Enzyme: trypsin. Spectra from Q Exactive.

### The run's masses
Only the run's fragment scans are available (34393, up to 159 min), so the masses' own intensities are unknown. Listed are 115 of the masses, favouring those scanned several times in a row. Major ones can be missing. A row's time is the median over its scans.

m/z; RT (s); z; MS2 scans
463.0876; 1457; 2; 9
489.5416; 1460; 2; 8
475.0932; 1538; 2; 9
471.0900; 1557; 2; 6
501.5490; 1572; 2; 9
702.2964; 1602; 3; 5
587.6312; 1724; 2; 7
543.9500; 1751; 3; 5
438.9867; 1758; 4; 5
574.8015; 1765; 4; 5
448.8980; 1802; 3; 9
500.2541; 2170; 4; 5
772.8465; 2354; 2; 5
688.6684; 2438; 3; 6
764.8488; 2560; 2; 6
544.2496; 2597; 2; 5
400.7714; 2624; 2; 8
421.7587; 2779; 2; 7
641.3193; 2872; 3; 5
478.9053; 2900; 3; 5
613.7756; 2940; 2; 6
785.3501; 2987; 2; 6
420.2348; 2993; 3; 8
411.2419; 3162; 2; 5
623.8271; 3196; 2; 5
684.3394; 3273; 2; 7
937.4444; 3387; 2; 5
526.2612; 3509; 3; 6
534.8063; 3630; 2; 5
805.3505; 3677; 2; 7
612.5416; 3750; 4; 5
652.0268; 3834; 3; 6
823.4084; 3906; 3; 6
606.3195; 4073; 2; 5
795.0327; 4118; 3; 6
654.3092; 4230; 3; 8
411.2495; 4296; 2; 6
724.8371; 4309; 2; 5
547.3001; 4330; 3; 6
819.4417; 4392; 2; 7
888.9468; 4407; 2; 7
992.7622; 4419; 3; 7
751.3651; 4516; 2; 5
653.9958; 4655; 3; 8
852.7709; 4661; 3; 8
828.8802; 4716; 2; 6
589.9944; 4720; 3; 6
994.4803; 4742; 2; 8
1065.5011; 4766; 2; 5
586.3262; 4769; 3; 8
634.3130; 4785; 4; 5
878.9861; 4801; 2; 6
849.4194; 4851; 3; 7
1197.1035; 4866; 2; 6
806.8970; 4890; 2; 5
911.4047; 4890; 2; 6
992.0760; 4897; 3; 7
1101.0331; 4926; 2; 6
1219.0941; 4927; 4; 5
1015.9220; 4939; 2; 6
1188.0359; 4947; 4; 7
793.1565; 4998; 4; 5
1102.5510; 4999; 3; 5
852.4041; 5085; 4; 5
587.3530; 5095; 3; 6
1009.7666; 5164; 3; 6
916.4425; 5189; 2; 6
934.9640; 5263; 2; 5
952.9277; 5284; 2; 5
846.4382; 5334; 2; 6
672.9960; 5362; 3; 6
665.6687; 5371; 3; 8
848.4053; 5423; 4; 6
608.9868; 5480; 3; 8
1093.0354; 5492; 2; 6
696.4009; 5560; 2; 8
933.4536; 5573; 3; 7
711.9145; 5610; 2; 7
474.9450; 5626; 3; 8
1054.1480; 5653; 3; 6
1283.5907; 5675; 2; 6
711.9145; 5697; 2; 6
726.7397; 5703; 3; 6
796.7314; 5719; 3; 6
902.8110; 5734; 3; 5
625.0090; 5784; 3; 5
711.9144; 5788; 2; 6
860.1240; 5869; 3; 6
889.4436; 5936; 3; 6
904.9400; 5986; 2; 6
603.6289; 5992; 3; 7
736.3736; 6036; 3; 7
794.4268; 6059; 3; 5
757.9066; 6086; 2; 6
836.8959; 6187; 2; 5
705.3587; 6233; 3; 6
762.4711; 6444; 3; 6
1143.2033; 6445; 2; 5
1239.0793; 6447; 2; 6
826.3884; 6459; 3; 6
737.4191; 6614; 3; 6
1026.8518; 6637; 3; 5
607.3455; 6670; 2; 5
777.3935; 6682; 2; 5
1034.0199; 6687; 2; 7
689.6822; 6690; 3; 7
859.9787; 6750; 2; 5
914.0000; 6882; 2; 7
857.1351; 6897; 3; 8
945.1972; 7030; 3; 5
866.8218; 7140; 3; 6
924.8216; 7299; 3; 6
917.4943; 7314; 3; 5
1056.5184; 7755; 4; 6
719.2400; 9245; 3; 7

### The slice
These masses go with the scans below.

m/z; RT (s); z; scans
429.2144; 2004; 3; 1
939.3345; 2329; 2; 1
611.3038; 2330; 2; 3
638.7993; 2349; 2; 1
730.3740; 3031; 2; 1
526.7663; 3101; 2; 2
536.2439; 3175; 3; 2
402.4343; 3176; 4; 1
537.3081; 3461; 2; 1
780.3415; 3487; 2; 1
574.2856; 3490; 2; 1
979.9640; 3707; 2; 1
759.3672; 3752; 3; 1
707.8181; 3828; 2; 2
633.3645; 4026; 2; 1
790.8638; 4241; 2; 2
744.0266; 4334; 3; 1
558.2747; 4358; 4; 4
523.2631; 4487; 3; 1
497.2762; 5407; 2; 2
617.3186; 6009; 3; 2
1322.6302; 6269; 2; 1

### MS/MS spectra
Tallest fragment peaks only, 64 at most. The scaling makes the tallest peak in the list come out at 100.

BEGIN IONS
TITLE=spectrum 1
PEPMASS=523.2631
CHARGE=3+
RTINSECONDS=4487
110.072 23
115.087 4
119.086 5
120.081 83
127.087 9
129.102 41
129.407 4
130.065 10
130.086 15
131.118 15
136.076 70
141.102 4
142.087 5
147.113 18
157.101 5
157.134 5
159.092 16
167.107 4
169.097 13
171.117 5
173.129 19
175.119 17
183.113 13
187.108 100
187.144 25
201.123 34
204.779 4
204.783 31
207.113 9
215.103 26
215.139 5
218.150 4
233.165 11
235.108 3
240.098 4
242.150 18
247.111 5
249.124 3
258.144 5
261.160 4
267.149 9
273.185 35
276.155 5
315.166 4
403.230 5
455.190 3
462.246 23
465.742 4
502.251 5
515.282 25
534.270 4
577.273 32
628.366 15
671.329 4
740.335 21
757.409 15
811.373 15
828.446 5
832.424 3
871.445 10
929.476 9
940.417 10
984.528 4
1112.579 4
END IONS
Best hit: KGESLLEAYDTWR
Match confidence: 0.99
Fragment annotation: 175.119 = y(1) +R, 462.246 = y(3) +TW, 577.273 = y(4) +D, 740.335 = y(5) +Y, 811.373 = y(6) +A, 940.417 = y(7) +E, 315.166 = b(3) +KGE, 515.282 = b(5) +SL, 258.144 = b(5)++, 628.366 = b(6) +L, 757.409 = b(7) +E, 828.446 = b(8) +A, 169.097 = b(2)-NH3, 136.076 = immonium Y, 159.092 = immonium W

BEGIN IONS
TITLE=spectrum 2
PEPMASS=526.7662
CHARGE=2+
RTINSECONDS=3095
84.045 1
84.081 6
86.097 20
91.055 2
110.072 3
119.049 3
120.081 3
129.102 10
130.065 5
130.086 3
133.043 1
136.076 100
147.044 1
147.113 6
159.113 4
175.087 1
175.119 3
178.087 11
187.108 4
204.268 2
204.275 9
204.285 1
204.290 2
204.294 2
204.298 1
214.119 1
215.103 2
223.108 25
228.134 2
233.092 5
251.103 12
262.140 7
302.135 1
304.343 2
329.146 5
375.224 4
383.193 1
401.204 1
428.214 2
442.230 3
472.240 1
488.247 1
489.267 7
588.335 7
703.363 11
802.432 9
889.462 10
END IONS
Best hit: unidentified

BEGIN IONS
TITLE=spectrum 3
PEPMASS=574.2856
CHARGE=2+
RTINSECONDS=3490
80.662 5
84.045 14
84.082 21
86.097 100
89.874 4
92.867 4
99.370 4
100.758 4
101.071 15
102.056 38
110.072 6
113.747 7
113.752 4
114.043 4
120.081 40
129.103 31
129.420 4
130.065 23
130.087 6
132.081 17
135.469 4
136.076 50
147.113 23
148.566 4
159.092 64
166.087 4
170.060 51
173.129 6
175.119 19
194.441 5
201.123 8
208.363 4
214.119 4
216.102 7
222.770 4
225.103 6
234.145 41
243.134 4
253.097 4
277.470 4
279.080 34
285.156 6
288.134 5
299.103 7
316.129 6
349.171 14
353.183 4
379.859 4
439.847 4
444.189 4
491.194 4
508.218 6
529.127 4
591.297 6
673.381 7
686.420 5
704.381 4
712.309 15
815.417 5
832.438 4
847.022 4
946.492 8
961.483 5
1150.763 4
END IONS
Best hit: WEQLLEDSK
Match confidence: 0.99
Fragment annotation: 147.113 = y(1) +K, 234.145 = y(2) +S, 349.171 = y(3) +D, 591.297 = y(5) +LE, 704.381 = y(6) +L, 832.438 = y(7) +Q, 961.483 = y(8) +E, 316.129 = b(2) +WE, 444.189 = b(3) +Q, 129.103 = y(1)-H2O, 130.087 = y(1)-NH3, 815.417 = y(7)-NH3, 288.134 = a(2), 84.045 = immonium E-H2O, 84.082 = immonium K-NH3, 86.097 = immonium L/I, 101.071 = immonium Q, 102.056 = immonium E, 159.092 = immonium W

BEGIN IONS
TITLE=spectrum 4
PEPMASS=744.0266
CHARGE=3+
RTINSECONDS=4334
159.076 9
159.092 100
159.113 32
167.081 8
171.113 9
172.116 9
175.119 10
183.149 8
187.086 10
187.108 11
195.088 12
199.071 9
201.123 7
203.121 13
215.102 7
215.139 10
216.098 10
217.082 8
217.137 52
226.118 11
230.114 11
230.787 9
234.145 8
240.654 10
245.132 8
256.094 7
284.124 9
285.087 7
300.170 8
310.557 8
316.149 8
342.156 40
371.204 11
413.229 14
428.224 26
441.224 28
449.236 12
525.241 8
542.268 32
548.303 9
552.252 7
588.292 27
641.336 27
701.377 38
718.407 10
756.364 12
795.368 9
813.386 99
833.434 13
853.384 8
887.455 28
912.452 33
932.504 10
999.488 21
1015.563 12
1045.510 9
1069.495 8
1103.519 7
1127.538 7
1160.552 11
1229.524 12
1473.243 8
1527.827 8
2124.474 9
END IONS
Best hit: FGHVFLWDTGASVGDVNGHSK
Match confidence: 0.99
Fragment annotation: 234.145 = y(2) +SK, 371.204 = y(3) +H, 428.224 = y(4) +G, 542.268 = y(5) +N, 641.336 = y(6) +V, 756.364 = y(7) +D, 813.386 = y(8) +G, 912.452 = y(9) +V, 999.488 = y(10) +S, 1127.538 = y(12) +GA, 342.156 = b(3) +FGH, 441.224 = b(4) +V, 588.292 = b(5) +F, 701.377 = b(6) +L, 887.455 = b(7) +W, 1160.552 = b(10) +DTG, 795.368 = b(15)++, 525.241 = y(5)-NH3, 187.086 = b(2)-H2O, 413.229 = a(4), 159.076 = TG internal, 159.113 = SV-CO internal, 187.108 = SV internal, 195.088 = GH internal, 199.071 = DT-H2O internal, 215.102 = DV internal, 216.098 = GAS internal, 217.082 = DT internal, 230.114 = TGA internal, 300.170 = LW internal, 159.092 = immonium W

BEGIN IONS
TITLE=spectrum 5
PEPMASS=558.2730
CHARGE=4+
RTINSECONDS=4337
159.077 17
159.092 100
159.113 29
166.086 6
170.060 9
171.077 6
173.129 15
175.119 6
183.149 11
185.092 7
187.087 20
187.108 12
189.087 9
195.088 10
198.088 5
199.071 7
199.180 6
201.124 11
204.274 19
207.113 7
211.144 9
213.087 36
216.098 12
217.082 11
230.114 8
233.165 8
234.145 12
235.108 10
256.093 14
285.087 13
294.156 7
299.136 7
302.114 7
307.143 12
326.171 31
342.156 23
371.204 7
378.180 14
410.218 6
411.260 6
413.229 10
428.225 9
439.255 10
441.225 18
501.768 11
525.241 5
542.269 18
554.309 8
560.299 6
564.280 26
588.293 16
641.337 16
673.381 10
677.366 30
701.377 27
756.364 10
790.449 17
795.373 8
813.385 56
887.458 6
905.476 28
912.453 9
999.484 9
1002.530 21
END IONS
The same neutral mass as scan 4, in a different charge state and at about the same time. Recurring here: scan 4's y(3), y(4), y(5), y(6), y(7), y(8), y(9) and y(10).
Best hit: FGHVFLWDTGASVGDVNGHSK
Match confidence: 0.99
Fragment annotation: 234.145 = y(2) +SK, 371.204 = y(3) +H, 428.225 = y(4) +G, 542.269 = y(5) +N, 641.337 = y(6) +V, 756.364 = y(7) +D, 813.385 = y(8) +G, 912.453 = y(9) +V, 999.484 = y(10) +S, 564.280 = y(12)++ +GA, 342.156 = b(3) +FGH, 441.225 = b(4) +V, 588.293 = b(5) +F, 701.377 = b(6) +L, 887.458 = b(7) +W, 795.373 = b(15)++, 410.218 = y(4)-H2O, 525.241 = y(5)-NH3, 187.087 = b(2)-H2O, 413.229 = a(4), 560.299 = a(5), 673.381 = a(6), 159.077 = TG internal, 159.113 = SV-CO internal, 187.108 = SV internal, 189.087 = DT-CO internal, 195.088 = GH internal, 198.088 = GAS-H2O internal, 199.071 = DT-H2O internal, 216.098 = GAS internal, 217.082 = DT internal, 230.114 = TGA internal, 294.156 = GHV internal, 302.114 = WD internal, 159.092 = immonium W

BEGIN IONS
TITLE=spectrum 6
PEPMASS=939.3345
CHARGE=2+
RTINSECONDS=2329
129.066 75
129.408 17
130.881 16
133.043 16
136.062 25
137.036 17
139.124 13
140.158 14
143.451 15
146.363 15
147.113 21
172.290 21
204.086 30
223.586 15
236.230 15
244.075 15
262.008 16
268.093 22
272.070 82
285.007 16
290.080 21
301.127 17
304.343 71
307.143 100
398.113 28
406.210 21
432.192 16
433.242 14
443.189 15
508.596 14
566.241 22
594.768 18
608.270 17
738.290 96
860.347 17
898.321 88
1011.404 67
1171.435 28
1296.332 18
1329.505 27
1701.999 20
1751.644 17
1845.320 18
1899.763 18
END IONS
Best hit: EC(+57.02)SGDGTC(+57.02)LC(+57.02)GDC(+57.02)VC(+57.02)K
Match confidence: 0.99
Fragment annotation: 147.113 = y(1) +K, 307.143 = y(2) +C(+57.02), 406.210 = y(3) +V, 566.241 = y(4) +C(+57.02), 738.290 = y(6) +GD, 898.321 = y(7) +C(+57.02), 1011.404 = y(8) +L, 1171.435 = y(9) +C(+57.02), 1329.505 = y(11) +GT, 290.080 = b(2) +EC(+57.02), 272.070 = b(2)-H2O, 432.192 = GTC(+57.02)L internal, 133.043 = immonium C(cam)

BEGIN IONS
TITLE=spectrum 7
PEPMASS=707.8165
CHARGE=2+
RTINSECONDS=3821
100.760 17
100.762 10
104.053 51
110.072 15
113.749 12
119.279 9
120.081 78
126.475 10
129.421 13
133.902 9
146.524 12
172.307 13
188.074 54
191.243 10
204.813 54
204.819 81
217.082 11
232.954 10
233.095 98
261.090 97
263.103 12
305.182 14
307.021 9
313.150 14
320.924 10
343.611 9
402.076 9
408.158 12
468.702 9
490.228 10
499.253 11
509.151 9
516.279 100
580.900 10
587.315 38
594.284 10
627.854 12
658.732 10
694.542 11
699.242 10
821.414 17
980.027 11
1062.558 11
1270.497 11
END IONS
Best hit: MEFDASFAPNTGK
Match confidence: 0.99
Fragment annotation: 305.182 = y(3) +TGK, 516.279 = y(5) +PN, 587.315 = y(6) +A, 821.414 = y(8) +SF, 261.090 = b(2) +ME, 408.158 = b(3) +F, 499.253 = y(5)-NH3, 233.095 = a(2), 263.103 = FD internal, 313.150 = PNT internal, 104.053 = immonium M, 120.081 = immonium F

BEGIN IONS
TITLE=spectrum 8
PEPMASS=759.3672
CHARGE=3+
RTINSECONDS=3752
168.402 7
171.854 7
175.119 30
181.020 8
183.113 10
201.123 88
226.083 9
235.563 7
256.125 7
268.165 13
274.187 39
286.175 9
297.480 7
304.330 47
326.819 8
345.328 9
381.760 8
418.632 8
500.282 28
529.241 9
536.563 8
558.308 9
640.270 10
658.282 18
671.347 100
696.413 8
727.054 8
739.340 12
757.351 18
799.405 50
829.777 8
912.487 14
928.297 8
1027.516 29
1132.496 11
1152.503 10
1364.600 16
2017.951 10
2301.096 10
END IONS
Best hit: EVYEHVYETVDIQGNPEVR
Match confidence: 0.99
Fragment annotation: 175.119 = y(1) +R, 274.187 = y(2) +V, 500.282 = y(4) +PE, 671.347 = y(6) +GN, 799.405 = y(7) +Q, 912.487 = y(8) +I, 1027.516 = y(9) +D, 658.282 = b(5), 757.351 = b(6) +V, 1364.600 = b(11), 739.340 = b(12)++ +I, 640.270 = b(5)-H2O, 1132.496 = b(9)-H2O, 201.123 = a(2), 529.241 = VYEH internal

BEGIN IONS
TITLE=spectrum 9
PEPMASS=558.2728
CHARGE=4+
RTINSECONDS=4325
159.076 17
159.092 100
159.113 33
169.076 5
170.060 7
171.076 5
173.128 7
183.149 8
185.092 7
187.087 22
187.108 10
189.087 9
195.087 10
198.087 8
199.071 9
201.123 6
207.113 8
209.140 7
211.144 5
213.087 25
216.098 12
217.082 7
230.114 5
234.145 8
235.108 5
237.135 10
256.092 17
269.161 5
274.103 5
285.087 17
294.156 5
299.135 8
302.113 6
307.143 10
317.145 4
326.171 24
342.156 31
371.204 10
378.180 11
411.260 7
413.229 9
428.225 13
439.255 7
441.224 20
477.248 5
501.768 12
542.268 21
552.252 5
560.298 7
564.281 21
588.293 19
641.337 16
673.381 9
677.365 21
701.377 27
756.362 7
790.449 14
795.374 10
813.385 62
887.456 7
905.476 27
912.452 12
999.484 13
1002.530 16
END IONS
Same precursor as scan 5 and at about the same time. Recurring here: scan 5's y(4), y(5), y(6), y(7), y(8), y(9), y(10) and y(12)++.
Best hit: FGHVFLWDTGASVGDVNGHSK
Match confidence: 0.99
Fragment annotation: 234.145 = y(2) +SK, 371.204 = y(3) +H, 428.225 = y(4) +G, 542.268 = y(5) +N, 641.337 = y(6) +V, 756.362 = y(7) +D, 813.385 = y(8) +G, 912.452 = y(9) +V, 999.484 = y(10) +S, 564.281 = y(12)++ +GA, 342.156 = b(3) +FGH, 441.224 = b(4) +V, 588.293 = b(5) +F, 701.377 = b(6) +L, 887.456 = b(7) +W, 795.374 = b(15)++, 187.087 = b(2)-H2O, 413.229 = a(4), 560.298 = a(5), 673.381 = a(6), 159.076 = TG internal, 159.113 = SV-CO internal, 187.108 = SV internal, 189.087 = DT-CO internal, 195.087 = GH internal, 198.087 = GAS-H2O internal, 199.071 = DT-H2O internal, 209.140 = HV-CO internal, 216.098 = GAS internal, 217.082 = DT internal, 230.114 = TGA internal, 237.135 = HV internal, 256.092 = DTG-H2O internal, 274.103 = DTG internal, 294.156 = GHV internal, 302.113 = WD internal, 317.145 = TGAS internal, 159.092 = immonium W

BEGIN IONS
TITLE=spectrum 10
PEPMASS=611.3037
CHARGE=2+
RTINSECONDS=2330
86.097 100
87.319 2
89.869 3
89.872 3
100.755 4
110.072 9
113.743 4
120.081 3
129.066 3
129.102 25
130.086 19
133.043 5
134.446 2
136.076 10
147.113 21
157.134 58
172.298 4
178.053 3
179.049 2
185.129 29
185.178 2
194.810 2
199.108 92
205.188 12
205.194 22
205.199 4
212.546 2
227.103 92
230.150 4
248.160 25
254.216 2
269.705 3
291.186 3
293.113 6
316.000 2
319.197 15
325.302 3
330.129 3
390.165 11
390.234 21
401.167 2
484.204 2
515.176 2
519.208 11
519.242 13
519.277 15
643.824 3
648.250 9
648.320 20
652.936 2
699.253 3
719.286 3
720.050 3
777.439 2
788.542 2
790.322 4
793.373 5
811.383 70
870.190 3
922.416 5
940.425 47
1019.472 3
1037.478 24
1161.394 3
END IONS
Best hit: LAPEYEEAATK
Match confidence: 0.99
Fragment annotation: 147.113 = y(1) +K, 248.160 = y(2) +T, 319.197 = y(3) +A, 390.234 = y(4) +A, 519.277 = y(5) +E, 648.320 = y(6) +E, 811.383 = y(7) +Y, 940.425 = y(8) +E, 1037.478 = y(9) +P, 519.242 = y(9)++, 185.129 = b(2) +LA, 129.102 = y(1)-H2O, 130.086 = y(1)-NH3, 230.150 = y(2)-H2O, 793.373 = y(7)-H2O, 922.416 = y(8)-H2O, 1019.472 = y(9)-H2O, 157.134 = a(2), 199.108 = PE-CO internal, 227.103 = PE internal, 293.113 = EY internal, 330.129 = EEA internal, 390.165 = PEY internal, 401.167 = EEAA internal, 519.208 = PEYE internal, 648.250 = PEYEE internal, 719.286 = PEYEEA internal, 86.097 = immonium L/I, 136.076 = immonium Y

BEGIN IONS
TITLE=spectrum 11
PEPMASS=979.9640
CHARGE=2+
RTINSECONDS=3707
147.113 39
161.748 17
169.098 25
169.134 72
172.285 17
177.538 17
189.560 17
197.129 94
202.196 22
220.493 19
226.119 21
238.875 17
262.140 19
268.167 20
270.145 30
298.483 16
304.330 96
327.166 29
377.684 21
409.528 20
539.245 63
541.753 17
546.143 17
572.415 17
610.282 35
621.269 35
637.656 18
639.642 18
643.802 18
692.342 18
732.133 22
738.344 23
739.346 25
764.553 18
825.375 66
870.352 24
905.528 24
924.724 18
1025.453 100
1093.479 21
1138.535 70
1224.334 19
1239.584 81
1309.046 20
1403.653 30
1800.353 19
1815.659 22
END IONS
Best hit: VPATGMYTIEASGAAGGYDK
Match confidence: 0.99
Fragment annotation: 147.113 = y(1) +K, 262.140 = y(2) +D, 539.245 = y(5) +GGY, 610.282 = y(6) +A, 738.344 = y(8) +GA, 825.375 = y(9) +S, 1025.453 = y(11) +EA, 1138.535 = y(12) +I, 1239.584 = y(13) +T, 197.129 = b(2) +VP, 268.167 = b(3) +A, 169.134 = a(2), 169.098 = PA internal, 270.145 = PAT internal, 327.166 = PATG internal, 621.269 = PATGMY internal

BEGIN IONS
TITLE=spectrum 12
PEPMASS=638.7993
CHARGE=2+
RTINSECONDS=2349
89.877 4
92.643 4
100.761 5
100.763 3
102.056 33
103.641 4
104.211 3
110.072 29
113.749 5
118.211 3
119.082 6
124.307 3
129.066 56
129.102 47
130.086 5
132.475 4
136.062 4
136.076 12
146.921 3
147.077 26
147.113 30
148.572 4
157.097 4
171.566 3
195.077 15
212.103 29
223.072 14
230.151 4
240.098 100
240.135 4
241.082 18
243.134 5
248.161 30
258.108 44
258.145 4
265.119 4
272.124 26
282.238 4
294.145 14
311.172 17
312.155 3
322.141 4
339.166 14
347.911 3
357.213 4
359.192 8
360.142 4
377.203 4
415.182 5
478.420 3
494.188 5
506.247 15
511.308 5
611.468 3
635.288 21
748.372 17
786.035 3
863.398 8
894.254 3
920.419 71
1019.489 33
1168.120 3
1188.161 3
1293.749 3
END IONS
Best hit: EQVGDIEEETK
Match confidence: 0.99
Fragment annotation: 147.113 = y(1) +K, 248.161 = y(2) +T, 377.203 = y(3) +E, 506.247 = y(4) +E, 635.288 = y(5) +E, 748.372 = y(6) +I, 863.398 = y(7) +D, 920.419 = y(8) +G, 1019.489 = y(9) +V, 258.108 = b(2) +EQ, 129.102 = y(1)-H2O, 130.086 = y(1)-NH3, 230.151 = y(2)-H2O, 359.192 = y(3)-H2O, 240.098 = b(2)-H2O, 241.082 = b(2)-NH3, 339.166 = b(3)-H2O, 102.056 = a(1), 157.097 = VG internal, 243.134 = IE internal, 272.124 = VGD internal, 360.142 = EET internal, 415.182 = GDIE internal

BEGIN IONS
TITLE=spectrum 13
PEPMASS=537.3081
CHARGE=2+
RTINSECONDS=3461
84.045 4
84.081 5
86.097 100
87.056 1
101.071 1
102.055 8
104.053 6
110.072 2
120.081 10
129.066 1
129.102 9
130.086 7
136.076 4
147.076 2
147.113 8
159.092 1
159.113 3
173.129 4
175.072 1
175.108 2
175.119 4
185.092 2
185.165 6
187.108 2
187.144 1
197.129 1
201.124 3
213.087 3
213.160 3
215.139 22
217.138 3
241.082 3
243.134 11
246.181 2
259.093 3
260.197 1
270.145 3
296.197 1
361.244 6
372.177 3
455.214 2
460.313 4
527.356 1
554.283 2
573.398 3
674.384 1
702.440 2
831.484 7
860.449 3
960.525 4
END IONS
Best hit: IEEEIVTLK
Match confidence: 0.99
Fragment annotation: 147.113 = y(1) +K, 260.197 = y(2) +L, 361.244 = y(3) +T, 460.313 = y(4) +V, 573.398 = y(5) +I, 702.440 = y(6) +E, 831.484 = y(7) +E, 960.525 = y(8) +E, 243.134 = b(2) +IE, 372.177 = b(3) +E, 129.102 = y(1)-H2O, 130.086 = y(1)-NH3, 215.139 = a(2), 173.129 = VT-CO internal, 185.165 = IV-CO internal, 201.124 = VT internal, 213.160 = IV internal, 241.082 = EE-H2O internal, 259.093 = EE internal, 84.045 = immonium E-H2O, 84.081 = immonium K-NH3, 86.097 = immonium L/I, 102.055 = immonium E

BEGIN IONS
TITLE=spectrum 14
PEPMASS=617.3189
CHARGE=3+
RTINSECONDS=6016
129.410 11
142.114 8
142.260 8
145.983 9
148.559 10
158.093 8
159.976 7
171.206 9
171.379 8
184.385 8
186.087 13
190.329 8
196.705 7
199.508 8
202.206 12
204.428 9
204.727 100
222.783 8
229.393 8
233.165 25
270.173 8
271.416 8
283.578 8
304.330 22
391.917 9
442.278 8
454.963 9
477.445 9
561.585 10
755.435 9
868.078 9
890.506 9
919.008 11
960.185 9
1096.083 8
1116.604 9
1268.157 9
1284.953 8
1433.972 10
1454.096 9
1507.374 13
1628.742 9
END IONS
Best hit: GAQNPSQAIMPMLNHLK
Match confidence: 0.55
Other contenders: something unlisted - 0.45
Fragment annotation: 755.435 = y(6)

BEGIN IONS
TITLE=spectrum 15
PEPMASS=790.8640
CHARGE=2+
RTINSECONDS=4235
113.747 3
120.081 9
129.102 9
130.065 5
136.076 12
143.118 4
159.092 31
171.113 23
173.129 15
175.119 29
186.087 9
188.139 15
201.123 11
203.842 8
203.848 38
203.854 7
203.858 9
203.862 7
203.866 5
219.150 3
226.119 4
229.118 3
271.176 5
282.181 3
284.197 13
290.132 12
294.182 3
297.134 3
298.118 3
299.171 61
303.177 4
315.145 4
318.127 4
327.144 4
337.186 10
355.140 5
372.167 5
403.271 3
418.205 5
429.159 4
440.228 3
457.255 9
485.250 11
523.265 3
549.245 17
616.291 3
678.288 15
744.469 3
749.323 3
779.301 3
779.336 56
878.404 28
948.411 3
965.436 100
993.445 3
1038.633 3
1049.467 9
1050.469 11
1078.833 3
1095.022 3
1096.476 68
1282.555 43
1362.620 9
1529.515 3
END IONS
Best hit: LGQWMSVTEMNER
Match confidence: 0.99
Fragment annotation: 175.119 = y(1) +R, 418.205 = y(3) +NE, 549.245 = y(4) +M, 678.288 = y(5) +E, 779.336 = y(6) +T, 878.404 = y(7) +V, 965.436 = y(8) +S, 1096.476 = y(9) +M, 1282.555 = y(10) +W, 171.113 = b(2) +LG, 299.171 = b(3) +Q, 485.250 = b(4) +W, 616.291 = b(5) +M, 948.411 = y(8)-NH3, 143.118 = a(2), 271.176 = a(3), 457.255 = a(4), 173.129 = VT-CO internal, 186.087 = GQ internal, 201.123 = VT internal, 290.132 = WM-CO internal, 315.145 = QW internal, 318.127 = WM internal, 372.167 = GQW internal, 159.092 = immonium W

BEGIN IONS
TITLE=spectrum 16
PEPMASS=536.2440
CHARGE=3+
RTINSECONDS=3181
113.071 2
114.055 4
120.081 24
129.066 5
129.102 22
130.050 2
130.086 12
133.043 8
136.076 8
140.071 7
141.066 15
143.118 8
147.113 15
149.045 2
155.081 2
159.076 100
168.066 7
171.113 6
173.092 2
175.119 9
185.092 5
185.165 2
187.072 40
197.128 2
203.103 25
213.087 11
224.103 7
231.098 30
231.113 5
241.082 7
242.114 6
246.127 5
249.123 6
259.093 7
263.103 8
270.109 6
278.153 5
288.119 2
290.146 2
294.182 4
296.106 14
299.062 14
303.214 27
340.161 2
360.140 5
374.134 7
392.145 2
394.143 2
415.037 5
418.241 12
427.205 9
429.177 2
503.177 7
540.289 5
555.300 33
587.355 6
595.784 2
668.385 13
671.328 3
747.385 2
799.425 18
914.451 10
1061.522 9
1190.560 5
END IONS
Best hit: DATEEFDMLHDRK
Match confidence: 0.99
Fragment annotation: 147.113 = y(1) +K, 303.214 = y(2) +R, 418.241 = y(3) +D, 555.300 = y(4) +H, 278.153 = y(4)++, 668.385 = y(5) +L, 799.425 = y(6) +M, 914.451 = y(7) +D, 1061.522 = y(8) +F, 1190.560 = y(9) +E, 595.784 = y(9)++, 187.072 = b(2) +DA, 288.119 = b(3) +T, 129.102 = y(1)-H2O, 130.086 = y(1)-NH3, 270.109 = b(3)-H2O, 159.076 = a(2), 155.081 = AT-H2O internal, 173.092 = AT internal, 203.103 = TE-CO internal, 213.087 = TE-H2O internal, 231.098 = TE internal, 241.082 = EE-H2O internal, 259.093 = EE internal, 263.103 = FD internal, 360.140 = TEE internal, 374.134 = EFD-H2O internal, 392.145 = EFD internal, 394.143 = FDM internal, 120.081 = immonium F

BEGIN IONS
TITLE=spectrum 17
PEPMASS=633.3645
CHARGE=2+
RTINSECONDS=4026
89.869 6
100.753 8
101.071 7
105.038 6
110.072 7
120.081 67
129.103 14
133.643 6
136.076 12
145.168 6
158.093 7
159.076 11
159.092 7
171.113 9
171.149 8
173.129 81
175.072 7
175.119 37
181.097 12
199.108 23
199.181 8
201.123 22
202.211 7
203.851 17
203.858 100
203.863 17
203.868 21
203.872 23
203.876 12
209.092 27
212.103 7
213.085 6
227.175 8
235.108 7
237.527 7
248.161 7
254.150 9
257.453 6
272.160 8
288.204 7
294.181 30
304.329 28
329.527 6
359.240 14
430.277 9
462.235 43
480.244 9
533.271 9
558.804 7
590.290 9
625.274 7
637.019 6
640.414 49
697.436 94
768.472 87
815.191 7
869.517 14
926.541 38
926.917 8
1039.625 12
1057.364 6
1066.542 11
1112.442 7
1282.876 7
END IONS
Best hit: EPLGTAGPLALAR
Match confidence: 0.99
Fragment annotation: 175.119 = y(1) +R, 359.240 = y(3) +LA, 430.277 = y(4) +A, 640.414 = y(6) +PL, 697.436 = y(7) +G, 768.472 = y(8) +A, 869.517 = y(9) +T, 926.541 = y(10) +G, 1039.625 = y(11) +L, 158.093 = y(1)-NH3, 209.092 = b(2)-H2O, 480.244 = b(5)-H2O, 199.108 = a(2), 254.150 = LGT-H2O internal, 272.160 = LGT internal

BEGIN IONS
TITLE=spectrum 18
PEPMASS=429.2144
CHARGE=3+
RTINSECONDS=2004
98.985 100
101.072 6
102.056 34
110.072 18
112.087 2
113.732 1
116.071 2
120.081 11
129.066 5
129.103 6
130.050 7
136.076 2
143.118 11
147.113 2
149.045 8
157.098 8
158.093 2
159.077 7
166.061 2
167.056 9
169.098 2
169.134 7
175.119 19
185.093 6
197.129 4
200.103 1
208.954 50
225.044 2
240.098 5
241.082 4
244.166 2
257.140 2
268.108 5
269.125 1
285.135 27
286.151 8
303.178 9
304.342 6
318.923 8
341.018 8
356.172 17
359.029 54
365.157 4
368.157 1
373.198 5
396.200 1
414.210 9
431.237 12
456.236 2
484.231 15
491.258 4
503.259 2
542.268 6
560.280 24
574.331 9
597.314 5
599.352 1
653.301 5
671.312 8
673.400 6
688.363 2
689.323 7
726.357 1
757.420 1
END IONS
Best hit: FHAQLEEQQR
Match confidence: 0.99
Fragment annotation: 175.119 = y(1) +R, 303.178 = y(2) +Q, 431.237 = y(3) +Q, 560.280 = y(4) +E, 689.323 = y(5) +E, 285.135 = b(2) +FH, 356.172 = b(3) +A, 484.231 = b(4) +Q, 597.314 = b(5) +L, 726.357 = b(6) +E, 158.093 = y(1)-NH3, 286.151 = y(2)-NH3, 414.210 = y(3)-NH3, 542.268 = y(4)-H2O, 671.312 = y(5)-H2O, 257.140 = a(2), 456.236 = a(4), 101.072 = immonium Q, 102.056 = immonium E, 110.072 = immonium H, 112.087 = immonium R-NH3, 120.081 = immonium F

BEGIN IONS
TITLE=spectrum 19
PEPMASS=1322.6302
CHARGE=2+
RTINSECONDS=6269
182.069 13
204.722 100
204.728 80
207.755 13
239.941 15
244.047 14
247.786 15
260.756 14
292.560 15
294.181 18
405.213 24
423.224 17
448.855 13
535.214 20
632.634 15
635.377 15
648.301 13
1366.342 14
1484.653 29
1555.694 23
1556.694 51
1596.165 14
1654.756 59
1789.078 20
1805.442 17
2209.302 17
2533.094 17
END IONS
Best hit: AAYNDLQTLVASTEADC(+57.02)ADLVEFK
Match confidence: 0.90
Fragment annotation: 294.181 = y(2) +FK, 423.224 = y(3) +E, 635.377 = y(5) +LV, 1484.653 = y(13), 1555.694 = y(14) +A, 1654.756 = y(15) +V, 535.214 = b(5), 648.301 = b(6) +L, 405.213 = y(3)-H2O

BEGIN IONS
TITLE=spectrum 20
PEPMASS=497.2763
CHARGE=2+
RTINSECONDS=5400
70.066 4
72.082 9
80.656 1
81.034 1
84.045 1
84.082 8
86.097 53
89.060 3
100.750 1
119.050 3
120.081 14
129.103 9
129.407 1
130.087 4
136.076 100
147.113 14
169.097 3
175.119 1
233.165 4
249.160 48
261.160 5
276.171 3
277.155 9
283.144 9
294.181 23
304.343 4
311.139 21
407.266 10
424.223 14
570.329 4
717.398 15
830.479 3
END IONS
Best hit: YIFYLFK
Match confidence: 0.99
Fragment annotation: 147.113 = y(1) +K, 294.181 = y(2) +F, 407.266 = y(3) +L, 570.329 = y(4) +Y, 717.398 = y(5) +F, 830.479 = y(6) +I, 277.155 = b(2) +YI, 424.223 = b(3) +F, 129.103 = y(1)-H2O, 130.087 = y(1)-NH3, 276.171 = y(2)-H2O, 249.160 = a(2), 233.165 = IF-CO internal, 261.160 = IF internal, 283.144 = FY-CO internal, 311.139 = FY internal, 84.082 = immonium K-NH3, 86.097 = immonium L/I, 120.081 = immonium F, 136.076 = immonium Y

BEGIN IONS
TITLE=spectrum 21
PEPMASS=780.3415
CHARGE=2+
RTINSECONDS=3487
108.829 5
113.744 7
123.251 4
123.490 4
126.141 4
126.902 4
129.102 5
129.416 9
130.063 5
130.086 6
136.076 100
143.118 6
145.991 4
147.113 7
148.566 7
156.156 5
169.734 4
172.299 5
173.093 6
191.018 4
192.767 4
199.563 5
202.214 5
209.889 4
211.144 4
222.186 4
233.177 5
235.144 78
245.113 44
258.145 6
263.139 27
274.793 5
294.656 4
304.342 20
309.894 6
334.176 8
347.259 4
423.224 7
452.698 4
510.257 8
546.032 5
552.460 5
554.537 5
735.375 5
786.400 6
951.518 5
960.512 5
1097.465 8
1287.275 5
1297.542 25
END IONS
Best hit: YVAEDDDELSFEK
Match confidence: 0.99
Fragment annotation: 147.113 = y(1) +K, 423.224 = y(3) +FE, 510.257 = y(4) +S, 1097.465 = y(9), 1297.542 = y(11) +AE, 263.139 = b(2) +YV, 334.176 = b(3) +A, 129.102 = y(1)-H2O, 130.086 = y(1)-NH3, 258.145 = y(2)-H2O, 235.144 = a(2), 136.076 = immonium Y

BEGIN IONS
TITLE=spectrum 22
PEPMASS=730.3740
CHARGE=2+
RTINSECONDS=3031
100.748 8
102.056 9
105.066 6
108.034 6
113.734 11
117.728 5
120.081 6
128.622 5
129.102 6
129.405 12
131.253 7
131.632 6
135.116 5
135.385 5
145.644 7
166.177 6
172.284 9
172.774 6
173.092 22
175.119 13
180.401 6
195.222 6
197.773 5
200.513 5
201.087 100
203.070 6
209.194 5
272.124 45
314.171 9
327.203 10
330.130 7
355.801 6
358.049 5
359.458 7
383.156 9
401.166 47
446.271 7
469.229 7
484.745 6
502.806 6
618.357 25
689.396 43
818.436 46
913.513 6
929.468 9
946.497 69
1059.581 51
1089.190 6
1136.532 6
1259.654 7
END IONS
Best hit: AEAEIQEAATTAVR
Match confidence: 0.99
Fragment annotation: 175.119 = y(1) +R, 446.271 = y(4) +TAV, 618.357 = y(6) +AT, 689.396 = y(7) +A, 818.436 = y(8) +E, 946.497 = y(9) +Q, 1059.581 = y(10) +I, 1259.654 = y(12) +AE, 201.087 = b(2) +AE, 272.124 = b(3) +A, 401.166 = b(4) +E, 929.468 = y(9)-NH3, 383.156 = b(4)-H2O, 173.092 = a(2), 314.171 = AEI internal, 330.130 = EAE internal, 102.056 = immonium E

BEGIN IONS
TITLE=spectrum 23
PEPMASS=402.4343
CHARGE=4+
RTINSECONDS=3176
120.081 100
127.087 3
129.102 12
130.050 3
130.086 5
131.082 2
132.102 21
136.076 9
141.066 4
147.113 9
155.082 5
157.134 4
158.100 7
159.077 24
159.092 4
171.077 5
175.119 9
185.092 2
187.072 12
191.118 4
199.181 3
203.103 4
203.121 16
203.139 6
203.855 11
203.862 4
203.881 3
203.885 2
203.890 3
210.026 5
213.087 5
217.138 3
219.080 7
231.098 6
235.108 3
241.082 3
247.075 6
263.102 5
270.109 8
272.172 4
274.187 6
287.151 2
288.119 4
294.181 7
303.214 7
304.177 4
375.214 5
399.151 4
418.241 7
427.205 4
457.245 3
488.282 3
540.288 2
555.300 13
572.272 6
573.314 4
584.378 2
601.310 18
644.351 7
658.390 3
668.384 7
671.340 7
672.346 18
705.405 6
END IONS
Same neutral mass as scan 16, at another charge and at about the same time. Recurring here: that scan's b(2), b(3), y(1), y(2), y(3), y(4) and y(5).
Best hit: DATEEFDMLHDRK
Match confidence: 0.99
Fragment annotation: 147.113 = y(1) +K, 303.214 = y(2) +R, 418.241 = y(3) +D, 555.300 = y(4) +H, 668.384 = y(5) +L, 187.072 = b(2) +DA, 288.119 = b(3) +T, 129.102 = y(1)-H2O, 130.086 = y(1)-NH3, 270.109 = b(3)-H2O, 399.151 = b(4)-H2O, 159.077 = a(2), 203.103 = TE-CO internal, 213.087 = TE-H2O internal, 219.080 = DM-CO internal, 231.098 = TE internal, 235.108 = FD-CO internal, 247.075 = DM internal, 263.102 = FD internal, 120.081 = immonium F

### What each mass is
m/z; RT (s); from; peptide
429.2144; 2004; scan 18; FHAQLEEQQR
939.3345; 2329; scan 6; EC(+57.02)SGDGTC(+57.02)LC(+57.02)GDC(+57.02)VC(+57.02)K
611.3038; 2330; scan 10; LAPEYEEAATK
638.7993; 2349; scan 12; EQVGDIEEETK
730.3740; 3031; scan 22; AEAEIQEAATTAVR
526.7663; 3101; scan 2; no label
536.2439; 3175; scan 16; DATEEFDMLHDRK
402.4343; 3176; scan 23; DATEEFDMLHDRK
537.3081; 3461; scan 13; IEEEIVTLK
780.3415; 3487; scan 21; YVAEDDDELSFEK
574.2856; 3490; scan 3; WEQLLEDSK
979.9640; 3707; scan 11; VPATGMYTIEASGAAGGYDK
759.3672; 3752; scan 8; EVYEHVYETVDIQGNPEVR
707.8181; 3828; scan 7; MEFDASFAPNTGK
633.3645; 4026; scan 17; EPLGTAGPLALAR
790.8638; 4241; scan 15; LGQWMSVTEMNER
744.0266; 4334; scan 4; FGHVFLWDTGASVGDVNGHSK
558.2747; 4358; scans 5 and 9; FGHVFLWDTGASVGDVNGHSK
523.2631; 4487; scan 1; KGESLLEAYDTWR
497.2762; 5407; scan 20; YIFYLFK
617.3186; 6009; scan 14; GAQNPSQAIMPMLNHLK (uncertain)
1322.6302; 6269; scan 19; AAYNDLQTLVASTEADC(+57.02)ADLVEFK